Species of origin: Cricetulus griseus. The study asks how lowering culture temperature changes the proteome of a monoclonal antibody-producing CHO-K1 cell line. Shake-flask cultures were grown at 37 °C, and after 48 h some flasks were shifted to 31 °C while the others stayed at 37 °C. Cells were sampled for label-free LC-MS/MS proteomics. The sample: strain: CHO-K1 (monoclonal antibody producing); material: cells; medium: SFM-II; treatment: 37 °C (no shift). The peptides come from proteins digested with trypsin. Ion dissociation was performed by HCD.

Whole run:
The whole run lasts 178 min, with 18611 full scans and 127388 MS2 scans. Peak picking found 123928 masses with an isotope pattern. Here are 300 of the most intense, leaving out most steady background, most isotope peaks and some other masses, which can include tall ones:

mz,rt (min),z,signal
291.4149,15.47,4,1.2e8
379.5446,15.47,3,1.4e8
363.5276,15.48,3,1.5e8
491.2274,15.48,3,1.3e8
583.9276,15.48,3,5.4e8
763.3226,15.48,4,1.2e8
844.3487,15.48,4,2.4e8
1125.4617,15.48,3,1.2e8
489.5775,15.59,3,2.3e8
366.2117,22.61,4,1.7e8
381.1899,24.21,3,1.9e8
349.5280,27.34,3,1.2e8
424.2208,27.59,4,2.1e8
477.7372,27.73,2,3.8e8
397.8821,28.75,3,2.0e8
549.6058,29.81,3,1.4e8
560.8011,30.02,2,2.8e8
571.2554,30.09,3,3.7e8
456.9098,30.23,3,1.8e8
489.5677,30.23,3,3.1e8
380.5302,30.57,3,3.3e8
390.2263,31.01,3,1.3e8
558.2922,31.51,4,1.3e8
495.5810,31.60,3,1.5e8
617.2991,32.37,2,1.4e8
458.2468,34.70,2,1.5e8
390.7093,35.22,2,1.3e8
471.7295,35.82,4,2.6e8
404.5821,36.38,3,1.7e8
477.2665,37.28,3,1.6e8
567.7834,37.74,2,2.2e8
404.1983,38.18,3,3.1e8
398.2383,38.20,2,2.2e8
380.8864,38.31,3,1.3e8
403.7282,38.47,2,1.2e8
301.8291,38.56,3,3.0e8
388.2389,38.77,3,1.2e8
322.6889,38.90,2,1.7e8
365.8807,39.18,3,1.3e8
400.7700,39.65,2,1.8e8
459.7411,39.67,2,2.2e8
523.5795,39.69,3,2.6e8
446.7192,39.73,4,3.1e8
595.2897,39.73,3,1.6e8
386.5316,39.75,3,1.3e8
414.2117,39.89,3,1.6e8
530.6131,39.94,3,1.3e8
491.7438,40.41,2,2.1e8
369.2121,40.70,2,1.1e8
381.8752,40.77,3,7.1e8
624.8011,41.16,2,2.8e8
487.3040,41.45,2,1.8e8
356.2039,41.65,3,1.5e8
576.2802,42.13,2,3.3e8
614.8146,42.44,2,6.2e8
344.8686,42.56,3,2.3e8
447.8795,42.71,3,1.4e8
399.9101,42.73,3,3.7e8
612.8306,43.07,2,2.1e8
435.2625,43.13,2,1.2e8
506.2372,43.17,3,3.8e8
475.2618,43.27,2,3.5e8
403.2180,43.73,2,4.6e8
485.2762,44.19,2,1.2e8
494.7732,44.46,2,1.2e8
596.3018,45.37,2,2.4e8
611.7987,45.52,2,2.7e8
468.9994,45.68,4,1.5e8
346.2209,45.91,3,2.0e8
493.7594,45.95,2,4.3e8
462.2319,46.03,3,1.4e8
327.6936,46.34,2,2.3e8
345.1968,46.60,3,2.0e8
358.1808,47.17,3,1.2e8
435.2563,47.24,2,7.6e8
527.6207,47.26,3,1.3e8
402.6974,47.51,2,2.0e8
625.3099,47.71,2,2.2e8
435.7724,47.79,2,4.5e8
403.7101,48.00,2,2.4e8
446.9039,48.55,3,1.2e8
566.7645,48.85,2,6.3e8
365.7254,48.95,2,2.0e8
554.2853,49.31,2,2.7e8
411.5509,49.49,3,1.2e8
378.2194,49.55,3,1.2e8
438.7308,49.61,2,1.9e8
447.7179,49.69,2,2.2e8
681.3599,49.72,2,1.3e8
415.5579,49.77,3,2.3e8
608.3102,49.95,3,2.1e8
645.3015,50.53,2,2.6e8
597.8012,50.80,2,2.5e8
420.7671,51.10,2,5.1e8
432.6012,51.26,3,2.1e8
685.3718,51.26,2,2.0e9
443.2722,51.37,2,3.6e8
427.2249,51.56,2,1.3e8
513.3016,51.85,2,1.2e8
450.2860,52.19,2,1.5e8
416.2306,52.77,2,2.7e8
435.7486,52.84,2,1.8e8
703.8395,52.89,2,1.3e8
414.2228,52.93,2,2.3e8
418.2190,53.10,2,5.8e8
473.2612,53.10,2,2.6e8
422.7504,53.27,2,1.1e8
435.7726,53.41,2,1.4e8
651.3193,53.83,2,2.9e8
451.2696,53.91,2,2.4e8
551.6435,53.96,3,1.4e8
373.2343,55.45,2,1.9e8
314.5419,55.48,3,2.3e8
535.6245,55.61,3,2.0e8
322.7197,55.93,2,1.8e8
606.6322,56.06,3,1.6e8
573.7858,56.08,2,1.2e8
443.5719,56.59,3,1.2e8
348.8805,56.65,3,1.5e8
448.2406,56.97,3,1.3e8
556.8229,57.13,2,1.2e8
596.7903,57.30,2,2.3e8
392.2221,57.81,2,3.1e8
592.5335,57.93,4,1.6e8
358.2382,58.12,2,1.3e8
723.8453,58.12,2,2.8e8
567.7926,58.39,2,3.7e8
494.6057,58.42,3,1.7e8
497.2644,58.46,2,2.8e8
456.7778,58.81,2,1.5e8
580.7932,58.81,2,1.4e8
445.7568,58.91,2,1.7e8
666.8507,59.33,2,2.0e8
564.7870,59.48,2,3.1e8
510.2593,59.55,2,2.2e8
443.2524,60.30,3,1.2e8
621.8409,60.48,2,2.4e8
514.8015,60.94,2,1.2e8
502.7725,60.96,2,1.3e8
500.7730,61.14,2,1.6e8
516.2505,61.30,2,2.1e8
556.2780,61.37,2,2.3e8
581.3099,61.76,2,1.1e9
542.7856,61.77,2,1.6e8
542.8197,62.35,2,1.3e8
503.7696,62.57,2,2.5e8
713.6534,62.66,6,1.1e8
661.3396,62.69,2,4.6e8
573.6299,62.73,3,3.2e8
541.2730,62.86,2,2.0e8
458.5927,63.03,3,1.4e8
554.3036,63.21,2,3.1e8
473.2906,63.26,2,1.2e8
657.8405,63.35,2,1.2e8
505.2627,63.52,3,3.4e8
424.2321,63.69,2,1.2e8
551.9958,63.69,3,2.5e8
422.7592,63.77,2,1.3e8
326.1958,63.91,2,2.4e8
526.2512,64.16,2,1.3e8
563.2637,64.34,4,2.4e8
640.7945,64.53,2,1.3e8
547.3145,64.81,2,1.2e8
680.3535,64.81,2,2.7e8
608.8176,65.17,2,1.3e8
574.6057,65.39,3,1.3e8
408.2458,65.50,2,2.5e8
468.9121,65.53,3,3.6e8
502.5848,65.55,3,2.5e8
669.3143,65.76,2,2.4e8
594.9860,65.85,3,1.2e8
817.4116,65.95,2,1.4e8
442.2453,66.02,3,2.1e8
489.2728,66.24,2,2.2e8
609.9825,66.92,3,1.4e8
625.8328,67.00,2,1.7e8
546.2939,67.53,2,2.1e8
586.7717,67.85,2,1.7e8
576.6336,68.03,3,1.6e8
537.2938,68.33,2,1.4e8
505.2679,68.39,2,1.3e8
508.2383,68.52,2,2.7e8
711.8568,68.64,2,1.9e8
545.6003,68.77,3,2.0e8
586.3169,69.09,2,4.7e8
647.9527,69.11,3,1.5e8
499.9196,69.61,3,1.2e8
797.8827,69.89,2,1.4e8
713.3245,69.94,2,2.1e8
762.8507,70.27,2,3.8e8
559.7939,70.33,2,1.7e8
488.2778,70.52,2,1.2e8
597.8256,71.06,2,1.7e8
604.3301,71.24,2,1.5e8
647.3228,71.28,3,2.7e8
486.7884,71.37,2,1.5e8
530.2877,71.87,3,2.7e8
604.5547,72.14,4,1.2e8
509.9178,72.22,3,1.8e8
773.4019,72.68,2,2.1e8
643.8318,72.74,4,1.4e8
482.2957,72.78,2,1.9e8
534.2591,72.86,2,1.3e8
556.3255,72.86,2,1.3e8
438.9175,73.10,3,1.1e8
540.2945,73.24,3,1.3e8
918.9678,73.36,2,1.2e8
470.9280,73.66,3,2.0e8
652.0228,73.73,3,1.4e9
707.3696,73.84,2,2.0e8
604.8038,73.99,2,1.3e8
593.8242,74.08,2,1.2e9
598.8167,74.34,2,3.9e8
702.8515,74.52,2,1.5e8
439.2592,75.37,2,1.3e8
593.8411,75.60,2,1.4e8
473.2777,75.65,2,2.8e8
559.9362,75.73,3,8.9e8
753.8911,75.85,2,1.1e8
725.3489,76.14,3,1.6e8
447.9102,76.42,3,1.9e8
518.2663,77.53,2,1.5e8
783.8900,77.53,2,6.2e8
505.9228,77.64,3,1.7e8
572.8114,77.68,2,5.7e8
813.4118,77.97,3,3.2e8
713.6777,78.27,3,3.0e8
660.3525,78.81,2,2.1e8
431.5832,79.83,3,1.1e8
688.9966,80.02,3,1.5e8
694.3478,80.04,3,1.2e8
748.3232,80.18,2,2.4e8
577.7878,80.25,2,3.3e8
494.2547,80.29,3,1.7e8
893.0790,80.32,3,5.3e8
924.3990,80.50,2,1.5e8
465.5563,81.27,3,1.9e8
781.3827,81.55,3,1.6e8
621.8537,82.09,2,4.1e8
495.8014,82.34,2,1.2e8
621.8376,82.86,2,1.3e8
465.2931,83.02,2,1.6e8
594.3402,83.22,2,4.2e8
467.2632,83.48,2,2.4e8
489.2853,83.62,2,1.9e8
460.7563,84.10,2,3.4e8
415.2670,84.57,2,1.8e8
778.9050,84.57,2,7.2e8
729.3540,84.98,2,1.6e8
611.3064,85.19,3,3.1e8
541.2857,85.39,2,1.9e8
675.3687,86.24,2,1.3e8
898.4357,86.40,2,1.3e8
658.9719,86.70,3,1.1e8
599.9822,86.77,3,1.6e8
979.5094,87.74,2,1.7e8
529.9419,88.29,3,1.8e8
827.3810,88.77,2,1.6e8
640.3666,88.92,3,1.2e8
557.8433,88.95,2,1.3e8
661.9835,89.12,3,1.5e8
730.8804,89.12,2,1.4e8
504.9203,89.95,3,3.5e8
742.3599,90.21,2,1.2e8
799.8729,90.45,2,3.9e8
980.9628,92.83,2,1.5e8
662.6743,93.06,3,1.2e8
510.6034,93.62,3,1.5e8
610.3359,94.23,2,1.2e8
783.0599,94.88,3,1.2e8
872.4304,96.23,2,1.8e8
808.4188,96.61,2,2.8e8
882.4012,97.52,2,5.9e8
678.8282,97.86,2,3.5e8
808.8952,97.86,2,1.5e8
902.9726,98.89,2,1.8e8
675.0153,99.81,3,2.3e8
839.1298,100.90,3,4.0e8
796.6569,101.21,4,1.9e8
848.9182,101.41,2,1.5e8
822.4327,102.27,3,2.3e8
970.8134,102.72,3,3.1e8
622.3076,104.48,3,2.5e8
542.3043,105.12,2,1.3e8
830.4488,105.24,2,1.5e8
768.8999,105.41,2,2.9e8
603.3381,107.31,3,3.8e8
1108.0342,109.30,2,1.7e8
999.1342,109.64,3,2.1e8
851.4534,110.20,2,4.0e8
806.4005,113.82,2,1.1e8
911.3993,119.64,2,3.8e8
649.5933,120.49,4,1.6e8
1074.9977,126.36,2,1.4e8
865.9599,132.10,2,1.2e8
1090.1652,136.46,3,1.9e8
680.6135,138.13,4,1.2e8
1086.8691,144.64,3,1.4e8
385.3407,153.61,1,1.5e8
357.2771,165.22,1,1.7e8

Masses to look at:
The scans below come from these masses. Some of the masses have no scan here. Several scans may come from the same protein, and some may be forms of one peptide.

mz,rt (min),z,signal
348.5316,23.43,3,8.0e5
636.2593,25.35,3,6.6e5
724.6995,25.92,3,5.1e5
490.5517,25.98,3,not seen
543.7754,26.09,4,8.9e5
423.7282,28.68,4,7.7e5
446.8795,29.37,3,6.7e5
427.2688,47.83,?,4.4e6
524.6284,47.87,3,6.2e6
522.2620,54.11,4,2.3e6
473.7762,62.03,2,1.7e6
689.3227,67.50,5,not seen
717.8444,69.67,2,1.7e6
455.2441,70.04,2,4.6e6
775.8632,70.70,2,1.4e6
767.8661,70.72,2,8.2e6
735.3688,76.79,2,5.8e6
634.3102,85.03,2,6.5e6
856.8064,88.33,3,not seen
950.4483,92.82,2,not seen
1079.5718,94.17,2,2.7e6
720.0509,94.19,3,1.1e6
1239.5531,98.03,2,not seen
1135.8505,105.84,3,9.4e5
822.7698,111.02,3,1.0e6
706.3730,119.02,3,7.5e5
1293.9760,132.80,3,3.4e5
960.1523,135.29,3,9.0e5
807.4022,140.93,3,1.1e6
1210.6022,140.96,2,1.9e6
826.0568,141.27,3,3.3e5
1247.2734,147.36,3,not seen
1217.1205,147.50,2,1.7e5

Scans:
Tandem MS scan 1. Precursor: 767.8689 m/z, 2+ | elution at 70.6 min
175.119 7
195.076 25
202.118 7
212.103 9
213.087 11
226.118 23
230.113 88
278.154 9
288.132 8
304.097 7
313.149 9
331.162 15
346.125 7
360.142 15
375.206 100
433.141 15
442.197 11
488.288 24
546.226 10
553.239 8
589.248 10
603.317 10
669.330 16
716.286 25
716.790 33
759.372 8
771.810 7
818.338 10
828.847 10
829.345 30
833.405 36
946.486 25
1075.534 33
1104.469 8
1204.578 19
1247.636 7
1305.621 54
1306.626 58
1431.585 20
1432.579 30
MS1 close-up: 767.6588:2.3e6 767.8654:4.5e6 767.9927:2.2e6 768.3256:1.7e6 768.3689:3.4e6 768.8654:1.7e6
Rank 1: TQTEEITEDIPMK
Conf.: 0.99
Protein: Isoleucine--tRNA ligase, cytoplasmic (Iars1, G3HP24)
Peak labels: 202.118: a2, 212.103: b2-H2O, 213.087: b2-NH3, 230.113: b2, 278.154: y2, 313.149: b3-H2O, 331.162: b3, 346.125: internal TED, 360.142: internal TEE, 375.206: y3, 442.197: b4-H2O, 488.288: y4, 589.248: b5, 603.317: y5, 833.405: y7, 946.486: y8, 1075.534: y9, 1204.578: y10, 1305.621: y11, 1306.626: y11 13C

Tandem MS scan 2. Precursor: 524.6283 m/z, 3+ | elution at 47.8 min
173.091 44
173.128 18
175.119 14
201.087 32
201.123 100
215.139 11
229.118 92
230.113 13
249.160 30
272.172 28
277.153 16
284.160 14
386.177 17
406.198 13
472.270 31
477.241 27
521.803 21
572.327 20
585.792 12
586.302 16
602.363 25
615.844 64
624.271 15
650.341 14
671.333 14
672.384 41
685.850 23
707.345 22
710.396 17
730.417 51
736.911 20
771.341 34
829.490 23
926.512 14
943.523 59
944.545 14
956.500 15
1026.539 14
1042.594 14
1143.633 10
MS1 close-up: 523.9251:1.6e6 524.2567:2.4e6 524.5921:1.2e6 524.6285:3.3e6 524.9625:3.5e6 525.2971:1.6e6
Rank 1: VELSTVNVQTTKPR
Conf.: 0.99
Protein: Small ribosomal subunit protein mS31 (Mrps31, A0A061IIF5)
Peak labels: 175.119: y1, 201.123: a2, 229.118: b2, 230.113: internal QT, 272.172: y2, 472.270: y8²⁺, 521.803: y9²⁺, 572.327: y10²⁺, 602.363: y5, 615.844: y11²⁺, 672.384: y12²⁺, 730.417: y6, 736.911: y13²⁺, 829.490: y7, 926.512: y8-NH3, 943.523: y8, 1042.594: y9, 1143.633: y10

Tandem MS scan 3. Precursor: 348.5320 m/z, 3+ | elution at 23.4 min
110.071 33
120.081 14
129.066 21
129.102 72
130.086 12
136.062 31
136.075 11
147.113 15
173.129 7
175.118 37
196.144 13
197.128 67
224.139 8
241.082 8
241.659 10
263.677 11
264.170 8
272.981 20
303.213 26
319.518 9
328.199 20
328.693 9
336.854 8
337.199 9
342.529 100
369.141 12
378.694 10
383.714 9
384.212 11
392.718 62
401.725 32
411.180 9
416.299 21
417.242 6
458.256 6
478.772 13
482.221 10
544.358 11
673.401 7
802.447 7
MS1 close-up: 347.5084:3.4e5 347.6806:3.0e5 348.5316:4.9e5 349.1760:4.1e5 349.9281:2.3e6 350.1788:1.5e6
Rank 1: QIEEQIKR
Conf.: 0.99
Protein: Striatin-4 (A0A8C2LED1)
Peak labels: 175.118: y1, 224.139: b2-H2O, 264.170: y4-NH3²⁺, 303.213: y2, 328.199: y5-H2O²⁺, 328.693: y5-NH3²⁺, 337.199: y5²⁺, 342.529: precursor-H2O³⁺, 392.718: y6-H2O²⁺, 401.725: y6²⁺, 416.299: y3, 482.221: b4-H2O, 544.358: y4, 673.401: y5, 802.447: y6

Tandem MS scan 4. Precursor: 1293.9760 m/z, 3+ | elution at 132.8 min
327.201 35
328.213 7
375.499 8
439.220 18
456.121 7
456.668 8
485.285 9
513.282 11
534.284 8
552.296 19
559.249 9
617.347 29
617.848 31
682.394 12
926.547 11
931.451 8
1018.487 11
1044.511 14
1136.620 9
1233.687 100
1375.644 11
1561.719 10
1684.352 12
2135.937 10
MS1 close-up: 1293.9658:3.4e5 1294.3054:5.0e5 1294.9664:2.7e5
Rank 1: VQVWPGPSGYSSLTALENSTEGEQQPPQLFVLYEK as its M+1 isotope
Conf.: 0.55
Alternatives: something else (0.45)
Protein: Sialidase-1 (Neu1, B8Y440), if the peptide is right
Peak labels: 327.201: b3, 439.220: y3, 485.285: a4, 513.282: b4, 534.284: y4-H2O, 552.296: y4, 559.249: internal PGPSGY, 617.347: y10²⁺, 617.848: y10²⁺ 13C, 682.394: internal PPQLFV, 1136.620: y9, 1233.687: y10

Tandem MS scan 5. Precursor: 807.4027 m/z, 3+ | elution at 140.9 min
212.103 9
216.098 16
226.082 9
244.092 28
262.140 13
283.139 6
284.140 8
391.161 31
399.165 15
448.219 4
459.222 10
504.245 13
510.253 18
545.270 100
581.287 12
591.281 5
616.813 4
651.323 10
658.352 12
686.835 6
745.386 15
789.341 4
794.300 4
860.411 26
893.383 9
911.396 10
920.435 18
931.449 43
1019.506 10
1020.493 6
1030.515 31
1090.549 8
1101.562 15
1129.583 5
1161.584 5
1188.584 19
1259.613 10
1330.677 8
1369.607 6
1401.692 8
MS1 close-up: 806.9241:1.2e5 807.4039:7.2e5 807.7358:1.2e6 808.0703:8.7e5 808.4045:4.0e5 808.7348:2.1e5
Rank 1: NEFLSSELVAAASAVADSLPWDK
Conf.: 0.99
Protein: Small ribosomal subunit protein mS31 (Mrps31, A0A061IIF5)
Peak labels: 216.098: a2, 226.082: b2-H2O, 244.092: b2, 262.140: y2, 284.140: internal PW, 391.161: b3, 399.165: internal PWD, 448.219: y3, 504.245: b4, 545.270: y4, 591.281: b5, 658.352: y5, 745.386: y6, 789.341: b7-H2O, 860.411: y7, 920.435: b8, 931.449: y8, 1019.506: b9, 1030.515: y9, 1090.549: b10, 1101.562: y10, 1161.584: b11, 1188.584: y11, 1259.613: y12, 1330.677: y13, 1401.692: y14

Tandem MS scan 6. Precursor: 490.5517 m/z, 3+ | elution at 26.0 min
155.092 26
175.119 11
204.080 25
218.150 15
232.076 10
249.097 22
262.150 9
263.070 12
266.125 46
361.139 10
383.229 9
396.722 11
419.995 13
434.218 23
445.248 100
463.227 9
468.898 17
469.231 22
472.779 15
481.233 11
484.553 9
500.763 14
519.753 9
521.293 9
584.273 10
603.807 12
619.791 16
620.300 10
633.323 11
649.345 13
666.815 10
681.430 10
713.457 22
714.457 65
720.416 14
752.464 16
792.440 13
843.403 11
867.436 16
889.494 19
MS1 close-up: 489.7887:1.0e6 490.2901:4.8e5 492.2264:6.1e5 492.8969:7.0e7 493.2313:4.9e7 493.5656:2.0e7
Rank 1: C(cam)AAEGNPHELESR
Conf.: 0.99
Protein: Striatin-4 (A0A8C2LED1)
Peak labels: 175.119: y1, 204.080: a2, 232.076: b2, 262.150: y2, 434.218: y7²⁺, 484.553: precursor-H2O³⁺, 519.753: y9²⁺, 584.273: y10²⁺, 619.791: y11²⁺, 633.323: y5, 867.436: y7

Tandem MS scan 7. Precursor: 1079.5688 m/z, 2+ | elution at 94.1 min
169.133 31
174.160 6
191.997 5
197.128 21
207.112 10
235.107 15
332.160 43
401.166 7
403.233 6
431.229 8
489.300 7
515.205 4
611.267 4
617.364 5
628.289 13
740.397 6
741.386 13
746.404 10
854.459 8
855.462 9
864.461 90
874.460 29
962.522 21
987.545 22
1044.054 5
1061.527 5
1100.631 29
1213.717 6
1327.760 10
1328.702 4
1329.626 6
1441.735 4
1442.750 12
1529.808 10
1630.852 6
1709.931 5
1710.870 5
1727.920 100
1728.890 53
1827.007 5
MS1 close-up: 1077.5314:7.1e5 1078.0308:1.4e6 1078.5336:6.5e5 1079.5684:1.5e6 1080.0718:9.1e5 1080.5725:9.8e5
Rank 1: AYPVPTSDNILIQEQTQLK
Conf.: 0.99
Protein: Isoleucine--tRNA ligase, cytoplasmic (Iars1, G3HP24)
Peak labels: 169.133: internal PV-CO, 197.128: internal PV, 207.112: a2, 235.107: b2, 332.160: b3, 401.166: internal PTSD, 403.233: a4, 431.229: b4, 489.300: y4, 515.205: internal PTSDN, 617.364: y5, 628.289: internal PTSDNI, 746.404: y6, 855.462: y15-H2O²⁺, 864.461: y15²⁺, 874.460: y7, 962.522: y17²⁺, 987.545: y8, 1044.054: y18²⁺, 1100.631: y9, 1213.717: y10, 1327.760: y11, 1529.808: y13, 1630.852: y14, 1727.920: y15

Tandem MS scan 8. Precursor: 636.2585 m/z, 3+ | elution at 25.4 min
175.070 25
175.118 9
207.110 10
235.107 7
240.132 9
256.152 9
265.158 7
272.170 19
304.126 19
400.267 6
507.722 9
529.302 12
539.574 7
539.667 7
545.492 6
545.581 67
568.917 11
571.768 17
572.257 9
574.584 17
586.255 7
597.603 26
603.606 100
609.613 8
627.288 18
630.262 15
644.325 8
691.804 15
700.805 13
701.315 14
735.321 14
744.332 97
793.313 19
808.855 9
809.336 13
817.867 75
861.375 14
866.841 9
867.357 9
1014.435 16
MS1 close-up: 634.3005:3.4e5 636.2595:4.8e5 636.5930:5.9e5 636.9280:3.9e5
Rank 1: SSFSEEKGES(ph)DDEKPR
Conf.: 0.95
Protein: Apoptotic chromatin condensation inducer in the nucleus (Acin1, A0A9J7F2V6)
Peak labels: 175.070: b2, 175.118: y1, 207.110: internal SF-CO, 235.107: internal SF, 256.152: y4-H2O²⁺, 265.158: y4²⁺, 272.170: y2, 304.126: b3-H2O, 400.267: y3, 507.722: y9-H3PO4²⁺, 529.302: y4, 571.768: y10-H3PO4²⁺, 603.606: precursor-H3PO4³⁺, 630.262: precursor-H2O³⁺, 644.325: y5, 700.805: y12-H3PO4²⁺, 744.332: y13-H3PO4²⁺, 793.313: y13²⁺, 817.867: y14-H3PO4²⁺, 861.375: y15-H3PO4²⁺, 866.841: b15²⁺, 1014.435: y9-H3PO4

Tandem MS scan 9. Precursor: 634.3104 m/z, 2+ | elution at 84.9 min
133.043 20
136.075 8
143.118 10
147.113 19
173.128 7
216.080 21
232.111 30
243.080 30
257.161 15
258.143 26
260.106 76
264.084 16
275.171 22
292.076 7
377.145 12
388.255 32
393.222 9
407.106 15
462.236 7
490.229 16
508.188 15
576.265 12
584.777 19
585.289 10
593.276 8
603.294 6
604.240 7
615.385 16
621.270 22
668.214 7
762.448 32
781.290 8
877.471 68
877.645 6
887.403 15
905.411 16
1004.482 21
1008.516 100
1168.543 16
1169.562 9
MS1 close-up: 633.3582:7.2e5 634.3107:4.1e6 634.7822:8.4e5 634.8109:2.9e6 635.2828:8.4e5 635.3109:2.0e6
Rank 1: VC(cam)MDFNIIQK
Conf.: 0.99
Protein: Isoleucine--tRNA ligase, cytoplasmic (Iars1, G3HP24)
Peak labels: 133.043: C(cam) immonium, 147.113: y1, 232.111: a2, 257.161: y2-H2O, 258.143: y2-NH3, 260.106: b2, 264.084: internal C(cam)M-CO, 275.171: y2, 292.076: internal C(cam)M, 377.145: internal DFN, 388.255: y3, 407.106: internal C(cam)MD, 490.229: internal DFNI, 508.188: internal MDFN, 576.265: y9-NH3²⁺, 584.777: y9²⁺, 615.385: y5, 762.448: y6, 877.471: y7, 1008.516: y8, 1168.543: y9

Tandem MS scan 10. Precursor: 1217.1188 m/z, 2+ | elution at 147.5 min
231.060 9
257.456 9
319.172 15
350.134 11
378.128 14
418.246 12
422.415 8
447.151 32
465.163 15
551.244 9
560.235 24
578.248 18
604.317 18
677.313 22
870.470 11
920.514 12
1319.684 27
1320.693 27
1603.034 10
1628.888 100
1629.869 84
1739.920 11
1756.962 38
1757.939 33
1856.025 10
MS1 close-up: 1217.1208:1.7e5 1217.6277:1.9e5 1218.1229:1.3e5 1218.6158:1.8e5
Rank 1: DDFSLVQPLVTMEQLLWVSGR
Conf.: 0.99
Protein: Sialidase-1 (Neu1, B8Y440)
Peak labels: 231.060: b2, 319.172: y3, 350.134: a3, 378.128: b3, 418.246: y4, 447.151: b4-H2O, 465.163: b4, 560.235: b5-H2O, 578.248: b5, 604.317: y5, 677.313: b6, 870.470: y15-NH3²⁺, 1319.684: y11, 1320.693: y11 13C, 1628.888: y14, 1739.920: y15-NH3, 1756.962: y15, 1856.025: y16

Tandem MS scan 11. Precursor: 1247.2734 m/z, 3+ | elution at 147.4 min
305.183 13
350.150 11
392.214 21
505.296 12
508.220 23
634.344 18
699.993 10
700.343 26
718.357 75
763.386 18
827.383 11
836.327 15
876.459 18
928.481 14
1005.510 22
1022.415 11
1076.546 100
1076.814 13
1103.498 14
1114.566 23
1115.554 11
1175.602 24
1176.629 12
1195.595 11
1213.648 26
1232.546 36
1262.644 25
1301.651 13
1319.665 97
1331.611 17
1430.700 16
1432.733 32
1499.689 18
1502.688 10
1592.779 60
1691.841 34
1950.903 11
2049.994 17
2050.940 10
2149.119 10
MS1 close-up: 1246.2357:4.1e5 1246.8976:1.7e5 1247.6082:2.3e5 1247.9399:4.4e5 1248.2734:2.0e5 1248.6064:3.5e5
Rank 1: YWGTPIPLWVSEDFEEVVC(cam)IGSVAELEELSGTK
Conf.: 0.99
Protein: Isoleucine--tRNA ligase, cytoplasmic (Iars1, G3HP24)
Peak labels: 305.183: y3, 350.150: b2, 392.214: y4, 505.296: y5, 508.220: b4, 634.344: y6, 700.343: b6-H2O, 718.357: b6, 763.386: y7, 876.459: y8, 928.481: b8, 1005.510: y9, 1076.546: y10, 1114.566: b9, 1175.602: y11, 1213.648: b10, 1262.644: y12, 1301.651: y13-H2O, 1319.665: y13, 1432.733: y14, 1592.779: y15, 1691.841: b14

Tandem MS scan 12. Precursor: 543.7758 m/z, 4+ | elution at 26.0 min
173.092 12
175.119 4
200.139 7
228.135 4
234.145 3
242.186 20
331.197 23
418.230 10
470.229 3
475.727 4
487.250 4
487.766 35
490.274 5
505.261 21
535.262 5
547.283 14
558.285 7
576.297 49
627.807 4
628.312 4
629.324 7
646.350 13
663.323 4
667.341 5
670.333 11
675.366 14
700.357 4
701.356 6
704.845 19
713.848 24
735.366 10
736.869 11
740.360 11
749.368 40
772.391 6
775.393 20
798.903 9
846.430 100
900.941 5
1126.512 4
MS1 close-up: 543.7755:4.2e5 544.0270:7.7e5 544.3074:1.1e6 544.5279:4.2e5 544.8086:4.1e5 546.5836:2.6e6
Rank 1: TAAKGEAAAERPGESAVASSPSK
Conf.: 0.99
Protein: Myristoylated alanine-rich C-kinase substrate (Marcks, A0A3L7I4Q7)
Peak labels: 173.092: b2, 200.139: internal AK, 234.145: y2, 331.197: y3, 418.230: y4, 487.250: y5-H2O, 505.261: y5, 558.285: b6, 576.297: y6, 628.312: y13-NH3²⁺, 629.324: b7, 667.341: y21³⁺, 670.333: b14²⁺, 675.366: y7, 700.357: b8, 701.356: y14²⁺, 704.845: b15-H2O²⁺, 713.848: b15²⁺, 736.869: y15²⁺, 740.360: b16-H2O²⁺, 749.368: b16²⁺, 772.391: y16²⁺, 798.903: b17²⁺, 900.941: y19²⁺
Probably co-isolated: LKAEVTEAAR [z=2] - 175.119: y1, 242.186: b2, 547.283: y5, 646.350: y6, 775.393: y7, 846.430: y8

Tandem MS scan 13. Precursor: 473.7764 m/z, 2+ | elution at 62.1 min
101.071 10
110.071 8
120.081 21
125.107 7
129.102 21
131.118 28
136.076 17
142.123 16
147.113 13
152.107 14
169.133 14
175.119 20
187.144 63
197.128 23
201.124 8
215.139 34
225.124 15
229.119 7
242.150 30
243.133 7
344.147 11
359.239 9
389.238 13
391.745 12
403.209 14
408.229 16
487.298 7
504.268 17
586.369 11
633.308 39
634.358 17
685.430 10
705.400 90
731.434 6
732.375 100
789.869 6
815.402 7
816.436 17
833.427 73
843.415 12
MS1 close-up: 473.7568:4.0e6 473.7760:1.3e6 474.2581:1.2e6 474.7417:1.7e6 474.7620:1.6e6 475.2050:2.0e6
Rank 1: LQAFQALR
Conf.: 0.99
Protein: GDH/6PGL endoplasmic bifunctional protein (H6pd, A0A9J7JB88)
Peak labels: 101.071: Q immonium, 120.081: F immonium, 175.119: y1, 225.124: b2-NH3, 242.150: b2, 359.239: y3, 487.298: y4, 705.400: y6, 816.436: y7-NH3
Probably co-isolated: LTVEDLEK [z=2] - 147.113: y1, 215.139: b2, 389.238: y3, 504.268: y4, 633.308: y5, 732.375: y6, 833.427: y7

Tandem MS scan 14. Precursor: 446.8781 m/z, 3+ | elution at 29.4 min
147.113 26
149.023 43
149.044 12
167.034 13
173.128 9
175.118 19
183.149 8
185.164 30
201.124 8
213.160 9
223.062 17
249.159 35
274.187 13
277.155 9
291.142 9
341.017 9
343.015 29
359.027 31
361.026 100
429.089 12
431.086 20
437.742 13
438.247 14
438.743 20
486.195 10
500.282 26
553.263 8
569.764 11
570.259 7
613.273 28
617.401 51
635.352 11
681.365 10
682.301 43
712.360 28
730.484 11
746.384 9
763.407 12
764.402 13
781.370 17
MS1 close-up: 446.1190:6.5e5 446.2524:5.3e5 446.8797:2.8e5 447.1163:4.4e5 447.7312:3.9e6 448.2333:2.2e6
Rank 1: LSDSSHPDPEVR
Conf.: 0.99
Protein: HEAT repeat-containing protein 6 (Heatr6, A0A8C2L8E4)
Peak labels: 173.128: a2, 175.118: y1, 201.124: b2, 274.187: y2, 500.282: y4, 569.764: y10²⁺, 613.273: y11²⁺, 712.360: y6

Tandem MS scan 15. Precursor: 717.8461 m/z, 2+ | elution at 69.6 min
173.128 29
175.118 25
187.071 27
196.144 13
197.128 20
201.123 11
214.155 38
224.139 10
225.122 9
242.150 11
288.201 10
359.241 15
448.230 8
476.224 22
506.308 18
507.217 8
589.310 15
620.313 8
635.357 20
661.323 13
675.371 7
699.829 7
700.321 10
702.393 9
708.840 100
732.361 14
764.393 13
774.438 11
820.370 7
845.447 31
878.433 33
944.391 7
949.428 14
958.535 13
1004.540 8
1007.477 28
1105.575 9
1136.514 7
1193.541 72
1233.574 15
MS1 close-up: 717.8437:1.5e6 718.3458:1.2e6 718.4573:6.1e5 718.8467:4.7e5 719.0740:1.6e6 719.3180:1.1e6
Rank 1: QLGEENEEFALR
Conf.: 0.99
Protein: Lipid droplet-regulating VLDL assembly factor AUP1 (Aup1, A0A8C2QH76)
Peak labels: 175.118: y1, 187.071: internal GE, 214.155: a2, 224.139: b2-H2O, 225.122: b2-NH3, 242.150: b2, 288.201: y2, 359.241: y3, 506.308: y4, 635.357: y5, 708.840: precursor-H2O²⁺, 764.393: y6, 878.433: y7, 1007.477: y8, 1136.514: y9, 1193.541: y10

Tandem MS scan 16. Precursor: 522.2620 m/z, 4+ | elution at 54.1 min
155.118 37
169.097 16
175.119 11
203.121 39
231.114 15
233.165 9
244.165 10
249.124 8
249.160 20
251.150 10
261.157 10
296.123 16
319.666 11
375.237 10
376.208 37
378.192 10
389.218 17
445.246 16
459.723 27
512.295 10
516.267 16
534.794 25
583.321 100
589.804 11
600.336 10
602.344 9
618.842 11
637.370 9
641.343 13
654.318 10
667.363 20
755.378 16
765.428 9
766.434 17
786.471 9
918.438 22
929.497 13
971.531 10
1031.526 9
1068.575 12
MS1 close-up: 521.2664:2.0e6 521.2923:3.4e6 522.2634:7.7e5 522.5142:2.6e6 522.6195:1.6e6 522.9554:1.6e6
Rank 1: LHKEDGVEFLYNEHTVR
Conf.: 0.99
Protein: Isoleucine--tRNA ligase, cytoplasmic (Iars1, G3HP24)
Peak labels: 175.119: y1, 251.150: b2, 375.237: y3, 378.192: y6²⁺, 459.723: y7²⁺, 512.295: y4, 516.267: y8²⁺, 589.804: y9²⁺, 641.343: y5, 654.318: y10²⁺, 755.378: y6, 918.438: y7, 1031.526: y8

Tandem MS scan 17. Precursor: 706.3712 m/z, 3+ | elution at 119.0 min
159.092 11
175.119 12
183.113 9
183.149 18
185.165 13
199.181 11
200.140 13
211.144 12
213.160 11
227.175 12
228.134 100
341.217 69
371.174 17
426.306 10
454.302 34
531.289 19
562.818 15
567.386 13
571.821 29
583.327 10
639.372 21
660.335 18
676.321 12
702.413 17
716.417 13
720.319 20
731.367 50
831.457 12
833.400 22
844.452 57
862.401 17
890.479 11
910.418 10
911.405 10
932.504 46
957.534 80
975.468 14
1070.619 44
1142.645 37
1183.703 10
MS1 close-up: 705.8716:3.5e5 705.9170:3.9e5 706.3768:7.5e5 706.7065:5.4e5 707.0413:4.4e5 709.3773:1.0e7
Rank 1: AAPC(cam)IYWLPLTESQIVQK
Conf.: 0.90
Protein: Apoptotic chromatin condensation inducer in the nucleus (Acin1, A0A9J7F2V6)
Peak labels: 159.092: W immonium, 371.174: internal PC(cam)I, 562.818: y10-H2O²⁺, 571.821: y10²⁺, 676.321: b6, 702.413: y6, 720.319: internal PC(cam)IYW, 831.457: y7, 833.400: internal PC(cam)IYWL, 862.401: b7, 932.504: y8, 975.468: b8, 1142.645: y10
Probably co-isolated: LNIIIIAEGAIDR [z=2] - 175.119: y1, 228.134: b2, 341.217: b3, 454.302: b4, 531.289: y5, 567.386: b5, 660.335: y6, 731.367: y7, 844.452: y8, 957.534: y9, 1070.619: y10, 1183.703: y11

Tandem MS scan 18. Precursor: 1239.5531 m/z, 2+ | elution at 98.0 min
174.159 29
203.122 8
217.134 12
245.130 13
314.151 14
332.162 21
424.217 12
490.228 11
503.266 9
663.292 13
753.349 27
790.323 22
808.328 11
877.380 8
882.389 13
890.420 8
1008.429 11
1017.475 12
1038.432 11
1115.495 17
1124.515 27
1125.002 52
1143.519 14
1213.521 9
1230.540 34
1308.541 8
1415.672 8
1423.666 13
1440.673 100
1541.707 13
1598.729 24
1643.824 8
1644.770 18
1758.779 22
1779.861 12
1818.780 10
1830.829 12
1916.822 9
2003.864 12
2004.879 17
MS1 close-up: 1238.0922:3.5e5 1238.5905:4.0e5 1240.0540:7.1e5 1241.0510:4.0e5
Rank 1: VMPFSSAC(cam)GTPLSNFESNQNYK
Conf.: 0.99
Protein: Isoleucine--tRNA ligase, cytoplasmic (Iars1, G3HP24)
Peak labels: 203.122: a2, 217.134: internal PF-CO, 245.130: internal PF, 424.217: y3, 490.228: internal PFSSA, 753.349: y6, 882.389: y7, 1038.432: b10, 1115.495: y20-H2O²⁺, 1124.515: y20²⁺, 1143.519: y9, 1213.521: y10-NH3, 1230.540: y10, 1423.666: y12-NH3, 1440.673: y12, 1541.707: y13, 1598.729: y14, 1758.779: y15, 1916.822: y17, 2003.864: y18, 2004.879: y18 13C

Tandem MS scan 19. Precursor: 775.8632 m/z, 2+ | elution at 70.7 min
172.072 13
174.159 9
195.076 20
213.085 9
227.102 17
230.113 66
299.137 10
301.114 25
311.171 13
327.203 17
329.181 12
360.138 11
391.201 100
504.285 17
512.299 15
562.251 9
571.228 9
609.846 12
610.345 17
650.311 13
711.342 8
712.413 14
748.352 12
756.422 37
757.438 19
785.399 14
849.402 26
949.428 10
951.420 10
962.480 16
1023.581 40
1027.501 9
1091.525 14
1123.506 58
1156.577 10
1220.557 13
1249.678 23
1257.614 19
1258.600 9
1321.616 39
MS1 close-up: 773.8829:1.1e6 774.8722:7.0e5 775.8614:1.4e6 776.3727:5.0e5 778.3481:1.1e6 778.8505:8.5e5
Against scan 1, this peptide measures about 15.99 Da heavier. The peaks in common include that scan's b2. Moved by the same mass: scan 1's y3 to 391.201, y4 to 504.285, y7 to 849.402, y8 to 962.480, y9 to 1091.525.
Rank 1: TQTEEITEDIPM(ox)K
Conf.: 0.99
Protein: Isoleucine--tRNA ligase, cytoplasmic (Iars1, G3HP24)
Peak labels: 213.085: b2-NH3, 230.113: b2, 327.203: y3-CH4SO, 360.138: internal TEE, 391.201: y3, 504.285: y4, 571.228: b5-H2O, 748.352: y6, 785.399: y7-CH4SO, 849.402: y7, 962.480: y8, 1091.525: y9, 1156.577: y10-CH4SO, 1220.557: y10, 1257.614: y11-CH4SO, 1321.616: y11

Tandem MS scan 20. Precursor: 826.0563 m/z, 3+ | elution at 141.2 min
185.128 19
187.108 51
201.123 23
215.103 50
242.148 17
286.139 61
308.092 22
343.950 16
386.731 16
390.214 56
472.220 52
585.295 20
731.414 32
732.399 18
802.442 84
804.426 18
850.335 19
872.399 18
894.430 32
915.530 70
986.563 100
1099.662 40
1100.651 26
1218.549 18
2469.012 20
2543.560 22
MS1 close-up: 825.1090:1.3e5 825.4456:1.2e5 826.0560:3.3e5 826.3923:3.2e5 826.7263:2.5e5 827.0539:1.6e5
Rank 1: DVAWLGDC(cam)DQGC(cam)LALADLLGWK
Conf.: 0.90
Protein: NAD-dependent protein deacetylase (Sirt2, A0A8C2MXH6)
Peak labels: 185.128: internal LA, 187.108: a2, 215.103: b2, 286.139: b3, 390.214: y3, 472.220: b4, 585.295: b5, 731.414: y6, 802.442: y7, 915.530: y8, 986.563: y9, 1099.662: y10

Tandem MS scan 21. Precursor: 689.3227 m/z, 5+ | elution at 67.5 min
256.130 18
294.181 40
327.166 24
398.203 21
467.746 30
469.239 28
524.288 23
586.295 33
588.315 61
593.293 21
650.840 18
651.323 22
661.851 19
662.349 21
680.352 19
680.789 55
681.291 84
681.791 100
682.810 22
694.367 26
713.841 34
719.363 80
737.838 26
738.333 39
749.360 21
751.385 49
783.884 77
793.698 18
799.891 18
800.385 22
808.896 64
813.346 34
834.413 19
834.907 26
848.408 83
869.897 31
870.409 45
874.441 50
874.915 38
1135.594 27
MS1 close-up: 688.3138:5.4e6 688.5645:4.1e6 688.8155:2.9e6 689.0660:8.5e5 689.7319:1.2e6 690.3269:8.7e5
Rank 1: VSTRPQHQIQFDEEMDNSSLHLEKPSDFK
Conf.: 0.90
Protein: Small ribosomal subunit protein mS31 (Mrps31, A0A061IIF5)
Peak labels: 294.181: y2, 467.746: b8²⁺, 524.288: b9²⁺, 588.315: b10²⁺, 593.293: y5, 661.851: b11²⁺, 662.349: b11²⁺ 13C, 694.367: y12²⁺, 719.363: b12²⁺, 751.385: y13²⁺, 783.884: b13²⁺, 799.891: y14-H2O²⁺, 800.385: y14-NH3²⁺, 808.896: y14²⁺, 848.408: b14²⁺

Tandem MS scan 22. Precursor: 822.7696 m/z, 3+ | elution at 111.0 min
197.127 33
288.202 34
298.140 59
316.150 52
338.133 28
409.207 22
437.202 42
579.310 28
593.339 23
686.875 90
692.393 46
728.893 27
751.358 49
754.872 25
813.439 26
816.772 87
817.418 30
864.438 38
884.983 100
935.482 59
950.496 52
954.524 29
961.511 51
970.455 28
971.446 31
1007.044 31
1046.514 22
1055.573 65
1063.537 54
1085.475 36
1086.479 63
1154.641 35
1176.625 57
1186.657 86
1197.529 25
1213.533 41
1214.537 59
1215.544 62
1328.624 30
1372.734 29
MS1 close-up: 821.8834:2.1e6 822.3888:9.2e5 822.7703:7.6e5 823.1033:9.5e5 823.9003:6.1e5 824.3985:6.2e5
Rank 1: QPEVLMPELGSVPKPSDFQVLR
Conf.: 0.90
Protein: GDH/6PGL endoplasmic bifunctional protein (H6pd, A0A9J7JB88)
Peak labels: 288.202: y2, 338.133: b3-NH3, 437.202: b4-NH3, 686.875: y12²⁺, 816.772: precursor-H2O³⁺, 884.983: y16²⁺, 950.496: y17²⁺, 961.511: y8, 1007.044: y18²⁺, 1186.657: y10, 1372.734: y12
Probably co-isolated: LGTPVLQALGDGDFIK [z=2] - 579.310: y5, 751.358: y7, 864.438: y8, 935.482: y9, 1063.537: y10, 1176.625: y11

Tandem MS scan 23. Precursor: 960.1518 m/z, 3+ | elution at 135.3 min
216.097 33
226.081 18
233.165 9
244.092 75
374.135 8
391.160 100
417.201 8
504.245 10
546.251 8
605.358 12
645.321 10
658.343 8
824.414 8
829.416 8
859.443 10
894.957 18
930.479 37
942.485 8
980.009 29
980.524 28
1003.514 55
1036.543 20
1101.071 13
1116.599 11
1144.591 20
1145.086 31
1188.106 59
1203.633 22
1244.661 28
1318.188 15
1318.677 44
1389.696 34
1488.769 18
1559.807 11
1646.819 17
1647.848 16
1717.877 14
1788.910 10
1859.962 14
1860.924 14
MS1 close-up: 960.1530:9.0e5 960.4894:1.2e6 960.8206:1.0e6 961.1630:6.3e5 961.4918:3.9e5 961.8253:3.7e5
Compared with scan 5, this peptide measures about 458.25 Da heavier. Shared peaks include that scan's b2, b3 and b4. Moved by the same mass: that scan's y4 to 1003.514 (y8 here), y5 to 1116.599 (y9 here), y6 to 1203.633 (y10 here), y7 to 1318.677 (y11 here), y8 to 1389.696 (y12 here).
Rank 1: NEFLSSELVAAASAVADSLPWDKQTTK
Conf.: 0.99
Protein: Small ribosomal subunit protein mS31 (Mrps31, A0A061IIF5)
Peak labels: 216.097: a2, 226.081: b2-H2O, 244.092: b2, 374.135: b3-NH3, 391.160: b3, 504.245: b4, 605.358: y5, 859.443: y16²⁺, 894.957: y17²⁺, 930.479: y18²⁺, 980.009: y19²⁺, 1003.514: y8, 1036.543: y20²⁺, 1101.071: y21²⁺, 1116.599: y9, 1144.591: y22²⁺, 1145.086: y22²⁺ 13C, 1188.106: y23²⁺, 1203.633: y10, 1244.661: y24²⁺, 1318.188: y25²⁺, 1318.677: y11, 1389.696: y12, 1488.769: y13, 1559.807: y14, 1646.819: y15, 1717.877: y16, 1788.910: y17, 1859.962: y18

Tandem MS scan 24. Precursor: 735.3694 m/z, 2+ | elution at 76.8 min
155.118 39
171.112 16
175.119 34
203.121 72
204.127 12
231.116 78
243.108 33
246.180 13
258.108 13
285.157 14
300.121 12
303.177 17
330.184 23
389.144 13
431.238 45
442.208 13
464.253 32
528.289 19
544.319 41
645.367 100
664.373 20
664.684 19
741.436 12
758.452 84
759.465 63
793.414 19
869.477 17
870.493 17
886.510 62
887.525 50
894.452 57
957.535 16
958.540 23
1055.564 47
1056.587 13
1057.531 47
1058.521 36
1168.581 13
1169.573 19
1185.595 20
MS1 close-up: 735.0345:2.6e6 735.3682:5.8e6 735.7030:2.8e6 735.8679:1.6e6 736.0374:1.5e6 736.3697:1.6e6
Rank 1: GLNQYTESISMVK
Conf.: 0.99
Protein: Sialidase-1 (Neu1, B8Y440)
Peak labels: 171.112: b2, 246.180: y2, 285.157: b3, 464.253: y4, 664.373: y6, 793.414: y7, 894.452: y8, 1057.531: y9, 1185.595: y10
Probably co-isolated: VMVATQQEMNNAQLTLQQR [z=3] - 175.119: y1, 231.116: b2, 303.177: y2, 330.184: b3, 431.238: y3, 544.319: y4, 645.367: y5, 758.452: y6, 886.510: y7

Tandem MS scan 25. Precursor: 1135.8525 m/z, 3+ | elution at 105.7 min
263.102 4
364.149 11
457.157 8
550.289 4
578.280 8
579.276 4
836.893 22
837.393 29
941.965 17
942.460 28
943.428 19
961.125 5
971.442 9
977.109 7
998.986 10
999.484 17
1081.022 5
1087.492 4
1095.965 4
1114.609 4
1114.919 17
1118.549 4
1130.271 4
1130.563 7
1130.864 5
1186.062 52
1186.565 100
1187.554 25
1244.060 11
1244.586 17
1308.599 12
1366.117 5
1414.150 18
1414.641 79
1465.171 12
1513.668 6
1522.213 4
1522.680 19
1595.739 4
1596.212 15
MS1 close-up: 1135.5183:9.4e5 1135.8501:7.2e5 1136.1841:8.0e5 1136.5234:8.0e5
Rank 1: TIFDTPDEDPNYNPLPEERPGGFAWGEGQ(deam)R
Conf.: 0.45
Alternatives: TIFDTPDEDPNYN(deam)PLPEERPGGFAWGEGQR (0.15); something else (0.40)
The peaks do not settle the modification site.
Protein: Derlin (Derl2, A0A9J7H4M2), if the peptide is right
Peak labels under the best match: 263.102: internal FD, 457.157: internal PDED, 550.289: a5, 578.280: b5, 837.393: y15²⁺, 942.460: y17²⁺, 999.484: y18²⁺, 1081.022: y19²⁺, 1186.565: y21²⁺, 1308.599: y23²⁺, 1366.117: y24²⁺, 1414.641: y25²⁺, 1465.171: y26²⁺, 1513.668: y27-H2O²⁺, 1522.680: y27²⁺, 1596.212: y28²⁺

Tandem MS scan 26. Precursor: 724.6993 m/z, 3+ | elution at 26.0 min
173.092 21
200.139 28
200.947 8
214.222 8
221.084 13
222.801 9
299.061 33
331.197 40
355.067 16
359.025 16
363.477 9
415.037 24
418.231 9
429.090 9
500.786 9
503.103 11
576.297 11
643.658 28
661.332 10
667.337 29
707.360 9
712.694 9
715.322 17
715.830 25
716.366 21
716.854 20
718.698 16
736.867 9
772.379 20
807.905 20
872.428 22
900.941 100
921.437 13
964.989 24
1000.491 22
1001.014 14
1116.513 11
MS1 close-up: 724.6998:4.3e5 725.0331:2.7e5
Same neutral mass as scan 12, in a different charge state and at about the same time. The peaks in common include that scan's b2, y3, y4, y6, y15²⁺, y16²⁺, y19²⁺ and y21³⁺.
Rank 1: TAAKGEAAAERPGESAVASSPSK
Conf.: 0.90
Protein: Myristoylated alanine-rich C-kinase substrate (Marcks, A0A3L7I4Q7)
Peak labels: 173.092: b2, 200.139: internal AK, 331.197: y3, 418.231: y4, 576.297: y6, 643.658: y20³⁺, 661.332: b14-H2O²⁺, 667.337: y21³⁺, 718.698: precursor-H2O³⁺, 736.867: y15²⁺, 772.379: y16²⁺, 807.905: y17²⁺, 872.428: y18²⁺, 900.941: y19²⁺, 921.437: b20²⁺, 964.989: y20²⁺, 1000.491: y21²⁺

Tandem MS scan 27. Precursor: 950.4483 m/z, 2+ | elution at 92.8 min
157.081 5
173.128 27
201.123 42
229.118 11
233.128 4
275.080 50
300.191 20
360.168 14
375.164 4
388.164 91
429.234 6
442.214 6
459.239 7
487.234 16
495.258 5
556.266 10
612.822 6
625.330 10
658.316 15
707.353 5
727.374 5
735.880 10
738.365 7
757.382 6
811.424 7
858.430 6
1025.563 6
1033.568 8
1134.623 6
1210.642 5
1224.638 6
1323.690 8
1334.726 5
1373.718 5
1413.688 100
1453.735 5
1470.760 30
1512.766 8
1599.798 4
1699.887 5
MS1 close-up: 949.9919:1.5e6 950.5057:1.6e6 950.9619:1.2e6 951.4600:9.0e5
Rank 1: C(cam)NLVPTDEITVYYNAK
Conf.: 0.90
Protein: Isoleucine--tRNA ligase, cytoplasmic (Iars1, G3HP24)
Peak labels: 201.123: y2-NH3, 275.080: b2, 360.168: a3, 388.164: b3, 459.239: a4, 487.234: b4, 495.258: y4, 658.316: y5, 707.353: y12²⁺, 757.382: y6, 858.430: y7, 1413.688: y12, 1512.766: y13

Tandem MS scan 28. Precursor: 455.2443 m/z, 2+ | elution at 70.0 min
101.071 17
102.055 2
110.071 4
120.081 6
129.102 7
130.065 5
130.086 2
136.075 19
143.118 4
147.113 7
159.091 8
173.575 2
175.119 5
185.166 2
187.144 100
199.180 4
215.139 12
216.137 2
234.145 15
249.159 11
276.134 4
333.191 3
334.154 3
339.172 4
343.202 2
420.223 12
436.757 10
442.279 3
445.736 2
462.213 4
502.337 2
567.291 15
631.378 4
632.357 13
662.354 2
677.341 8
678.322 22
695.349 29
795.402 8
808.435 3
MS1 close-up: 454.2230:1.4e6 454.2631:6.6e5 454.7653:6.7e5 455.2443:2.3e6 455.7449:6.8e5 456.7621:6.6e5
Rank 1: TLQFWSK
Conf.: 0.99
Protein: Isoleucine--tRNA ligase, cytoplasmic (Iars1, G3HP24)
Peak labels: 101.071: Q immonium, 120.081: F immonium, 129.102: y1-H2O, 130.086: y1-NH3, 147.113: y1, 159.091: W immonium, 187.144: a2, 215.139: b2, 216.137: y2-H2O, 234.145: y2, 276.134: internal QF, 334.154: internal FW, 339.172: y5-H2O²⁺, 420.223: y3, 462.213: internal QFW, 567.291: y4, 677.341: y5-H2O, 678.322: y5-NH3, 695.349: y5, 808.435: y6

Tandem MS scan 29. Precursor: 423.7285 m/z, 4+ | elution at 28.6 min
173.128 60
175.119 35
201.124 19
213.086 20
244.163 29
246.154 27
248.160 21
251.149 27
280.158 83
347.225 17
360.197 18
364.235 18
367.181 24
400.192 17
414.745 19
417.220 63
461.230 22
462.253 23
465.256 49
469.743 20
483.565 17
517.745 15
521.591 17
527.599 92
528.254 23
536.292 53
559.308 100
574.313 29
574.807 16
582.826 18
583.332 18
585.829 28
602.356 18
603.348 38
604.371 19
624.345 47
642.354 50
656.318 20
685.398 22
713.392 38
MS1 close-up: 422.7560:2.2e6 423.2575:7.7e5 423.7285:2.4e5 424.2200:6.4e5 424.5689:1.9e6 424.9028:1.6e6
Rank 1: ILHGLSRPESGQGNAR
Conf.: 0.90
Protein: TELO2 interacting protein 2 (Tti2, A0A8C2M6D1)
Peak labels: 175.119: y1, 246.154: y2, 360.197: y3, 364.235: b3, 400.192: y4-NH3, 417.220: y4, 528.254: y5-NH3, 574.313: b11²⁺, 656.318: y13-NH3²⁺

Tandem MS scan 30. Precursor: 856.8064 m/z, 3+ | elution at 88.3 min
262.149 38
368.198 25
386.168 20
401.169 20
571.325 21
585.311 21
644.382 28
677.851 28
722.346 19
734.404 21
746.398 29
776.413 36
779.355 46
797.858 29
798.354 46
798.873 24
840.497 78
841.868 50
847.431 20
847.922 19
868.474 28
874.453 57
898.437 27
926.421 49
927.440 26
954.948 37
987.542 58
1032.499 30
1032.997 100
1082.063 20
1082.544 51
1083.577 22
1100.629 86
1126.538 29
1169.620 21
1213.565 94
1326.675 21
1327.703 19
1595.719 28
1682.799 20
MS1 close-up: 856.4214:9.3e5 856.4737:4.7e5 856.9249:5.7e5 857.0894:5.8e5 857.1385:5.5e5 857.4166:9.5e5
Rank 1: APLKAYPVPTSDNILIQEQTQLK as its M+1 isotope
Conf.: 0.90
Protein: Isoleucine--tRNA ligase, cytoplasmic (Iars1, G3HP24)
Peak labels: 386.168: internal QEQ, 401.169: internal PTSD, 644.382: b6, 677.851: b13²⁺, 734.404: b14²⁺, 746.398: y6, 840.497: b8, 874.453: y7, 987.542: y8, 1082.063: b20-NH3²⁺, 1100.629: y9

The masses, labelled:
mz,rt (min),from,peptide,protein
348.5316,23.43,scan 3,QIEEQIKR,Striatin-4 (A0A8C2LED1)
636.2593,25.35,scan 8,SSFSEEKGES(ph)DDEKPR,Acin1
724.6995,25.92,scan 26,TAAKGEAAAERPGESAVASSPSK,Marcks
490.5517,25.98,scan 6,C(cam)AAEGNPHELESR,Striatin-4 (A0A8C2LED1)
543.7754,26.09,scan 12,TAAKGEAAAERPGESAVASSPSK,Marcks
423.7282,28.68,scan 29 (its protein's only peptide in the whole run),ILHGLSRPESGQGNAR,Tti2 (rests on one peptide)
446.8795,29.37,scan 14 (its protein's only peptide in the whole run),LSDSSHPDPEVR,Heatr6 (rests on one peptide)
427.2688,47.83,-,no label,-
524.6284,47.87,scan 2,VELSTVNVQTTKPR,Mrps31
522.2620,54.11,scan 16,LHKEDGVEFLYNEHTVR,Iars1
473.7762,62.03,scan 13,LQAFQALR,H6pd
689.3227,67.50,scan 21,VSTRPQHQIQFDEEMDNSSLHLEKPSDFK,Mrps31
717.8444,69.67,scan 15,QLGEENEEFALR,Aup1
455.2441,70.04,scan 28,TLQFWSK,Iars1
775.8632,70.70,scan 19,TQTEEITEDIPM(ox)K,Iars1
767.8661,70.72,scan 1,TQTEEITEDIPMK,Iars1
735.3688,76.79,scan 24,GLNQYTESISMVK,Neu1
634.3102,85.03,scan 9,VC(cam)MDFNIIQK,Iars1
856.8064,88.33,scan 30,APLKAYPVPTSDNILIQEQTQLK as its M+1 isotope,Iars1
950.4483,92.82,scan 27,C(cam)NLVPTDEITVYYNAK,Iars1
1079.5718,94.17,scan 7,AYPVPTSDNILIQEQTQLK,Iars1
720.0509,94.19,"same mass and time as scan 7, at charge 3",AYPVPTSDNILIQEQTQLK,Iars1
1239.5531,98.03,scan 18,VMPFSSAC(cam)GTPLSNFESNQNYK,Iars1
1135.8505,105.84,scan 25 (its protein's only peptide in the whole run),TIFDTPDEDPNYNPLPEERPGGFAWGEGQ(deam)R (only a guess),"Derl2, if the peptide is right (rests on one peptide)"
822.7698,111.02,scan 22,QPEVLMPELGSVPKPSDFQVLR,H6pd
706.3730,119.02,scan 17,AAPC(cam)IYWLPLTESQIVQK,Acin1
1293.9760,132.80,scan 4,VQVWPGPSGYSSLTALENSTEGEQQPPQLFVLYEK as its M+1 isotope (uncertain),"Neu1, if the peptide is right"
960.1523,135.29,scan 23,NEFLSSELVAAASAVADSLPWDKQTTK,Mrps31
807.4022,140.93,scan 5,NEFLSSELVAAASAVADSLPWDK,Mrps31
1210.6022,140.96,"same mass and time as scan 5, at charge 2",NEFLSSELVAAASAVADSLPWDK,Mrps31
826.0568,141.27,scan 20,DVAWLGDC(cam)DQGC(cam)LALADLLGWK,Sirt2
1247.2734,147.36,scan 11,YWGTPIPLWVSEDFEEVVC(cam)IGSVAELEELSGTK,Iars1
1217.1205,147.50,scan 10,DDFSLVQPLVTMEQLLWVSGR,Neu1

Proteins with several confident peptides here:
- Scans 1, 7, 9, 11, 16, 18, 19, 27, 28 and 30: 9 peptides of Isoleucine--tRNA ligase, cytoplasmic (Iars1, G3HP24). These scans cover residues 18-24, 178-199, 335-344, 462-494, 670-686, 1001-1016, 1039-1061 and 1232-1244 of its 1262 residues.
- Scans 2, 5, 21 and 23: 4 peptides of Small ribosomal subunit protein mS31 (Mrps31, A0A061IIF5). These scans cover residues 99-112, 139-165 and 209-237 of its 387 residues.
- Scans 3 and 6: 2 peptides of Striatin-4 (A0A8C2LED1). These scans cover residues 246-253 and 344-356 of its 769 residues.
- Scans 8 and 17: 2 peptides of Apoptotic chromatin condensation inducer in the nucleus (Acin1, A0A9J7F2V6). These scans cover residues 206-221 and 1221-1238 of its 1340 residues.
- Scans 10 and 24: 2 peptides of Sialidase-1 (Neu1, B8Y440). These scans cover residues 44-64 and 391-403 of its 410 residues. Scan 4 may belong here too.
- Scans 13 and 22: 2 peptides of GDH/6PGL endoplasmic bifunctional protein (H6pd, A0A9J7JB88). These scans cover residues 299-306 and 532-553 of its 797 residues.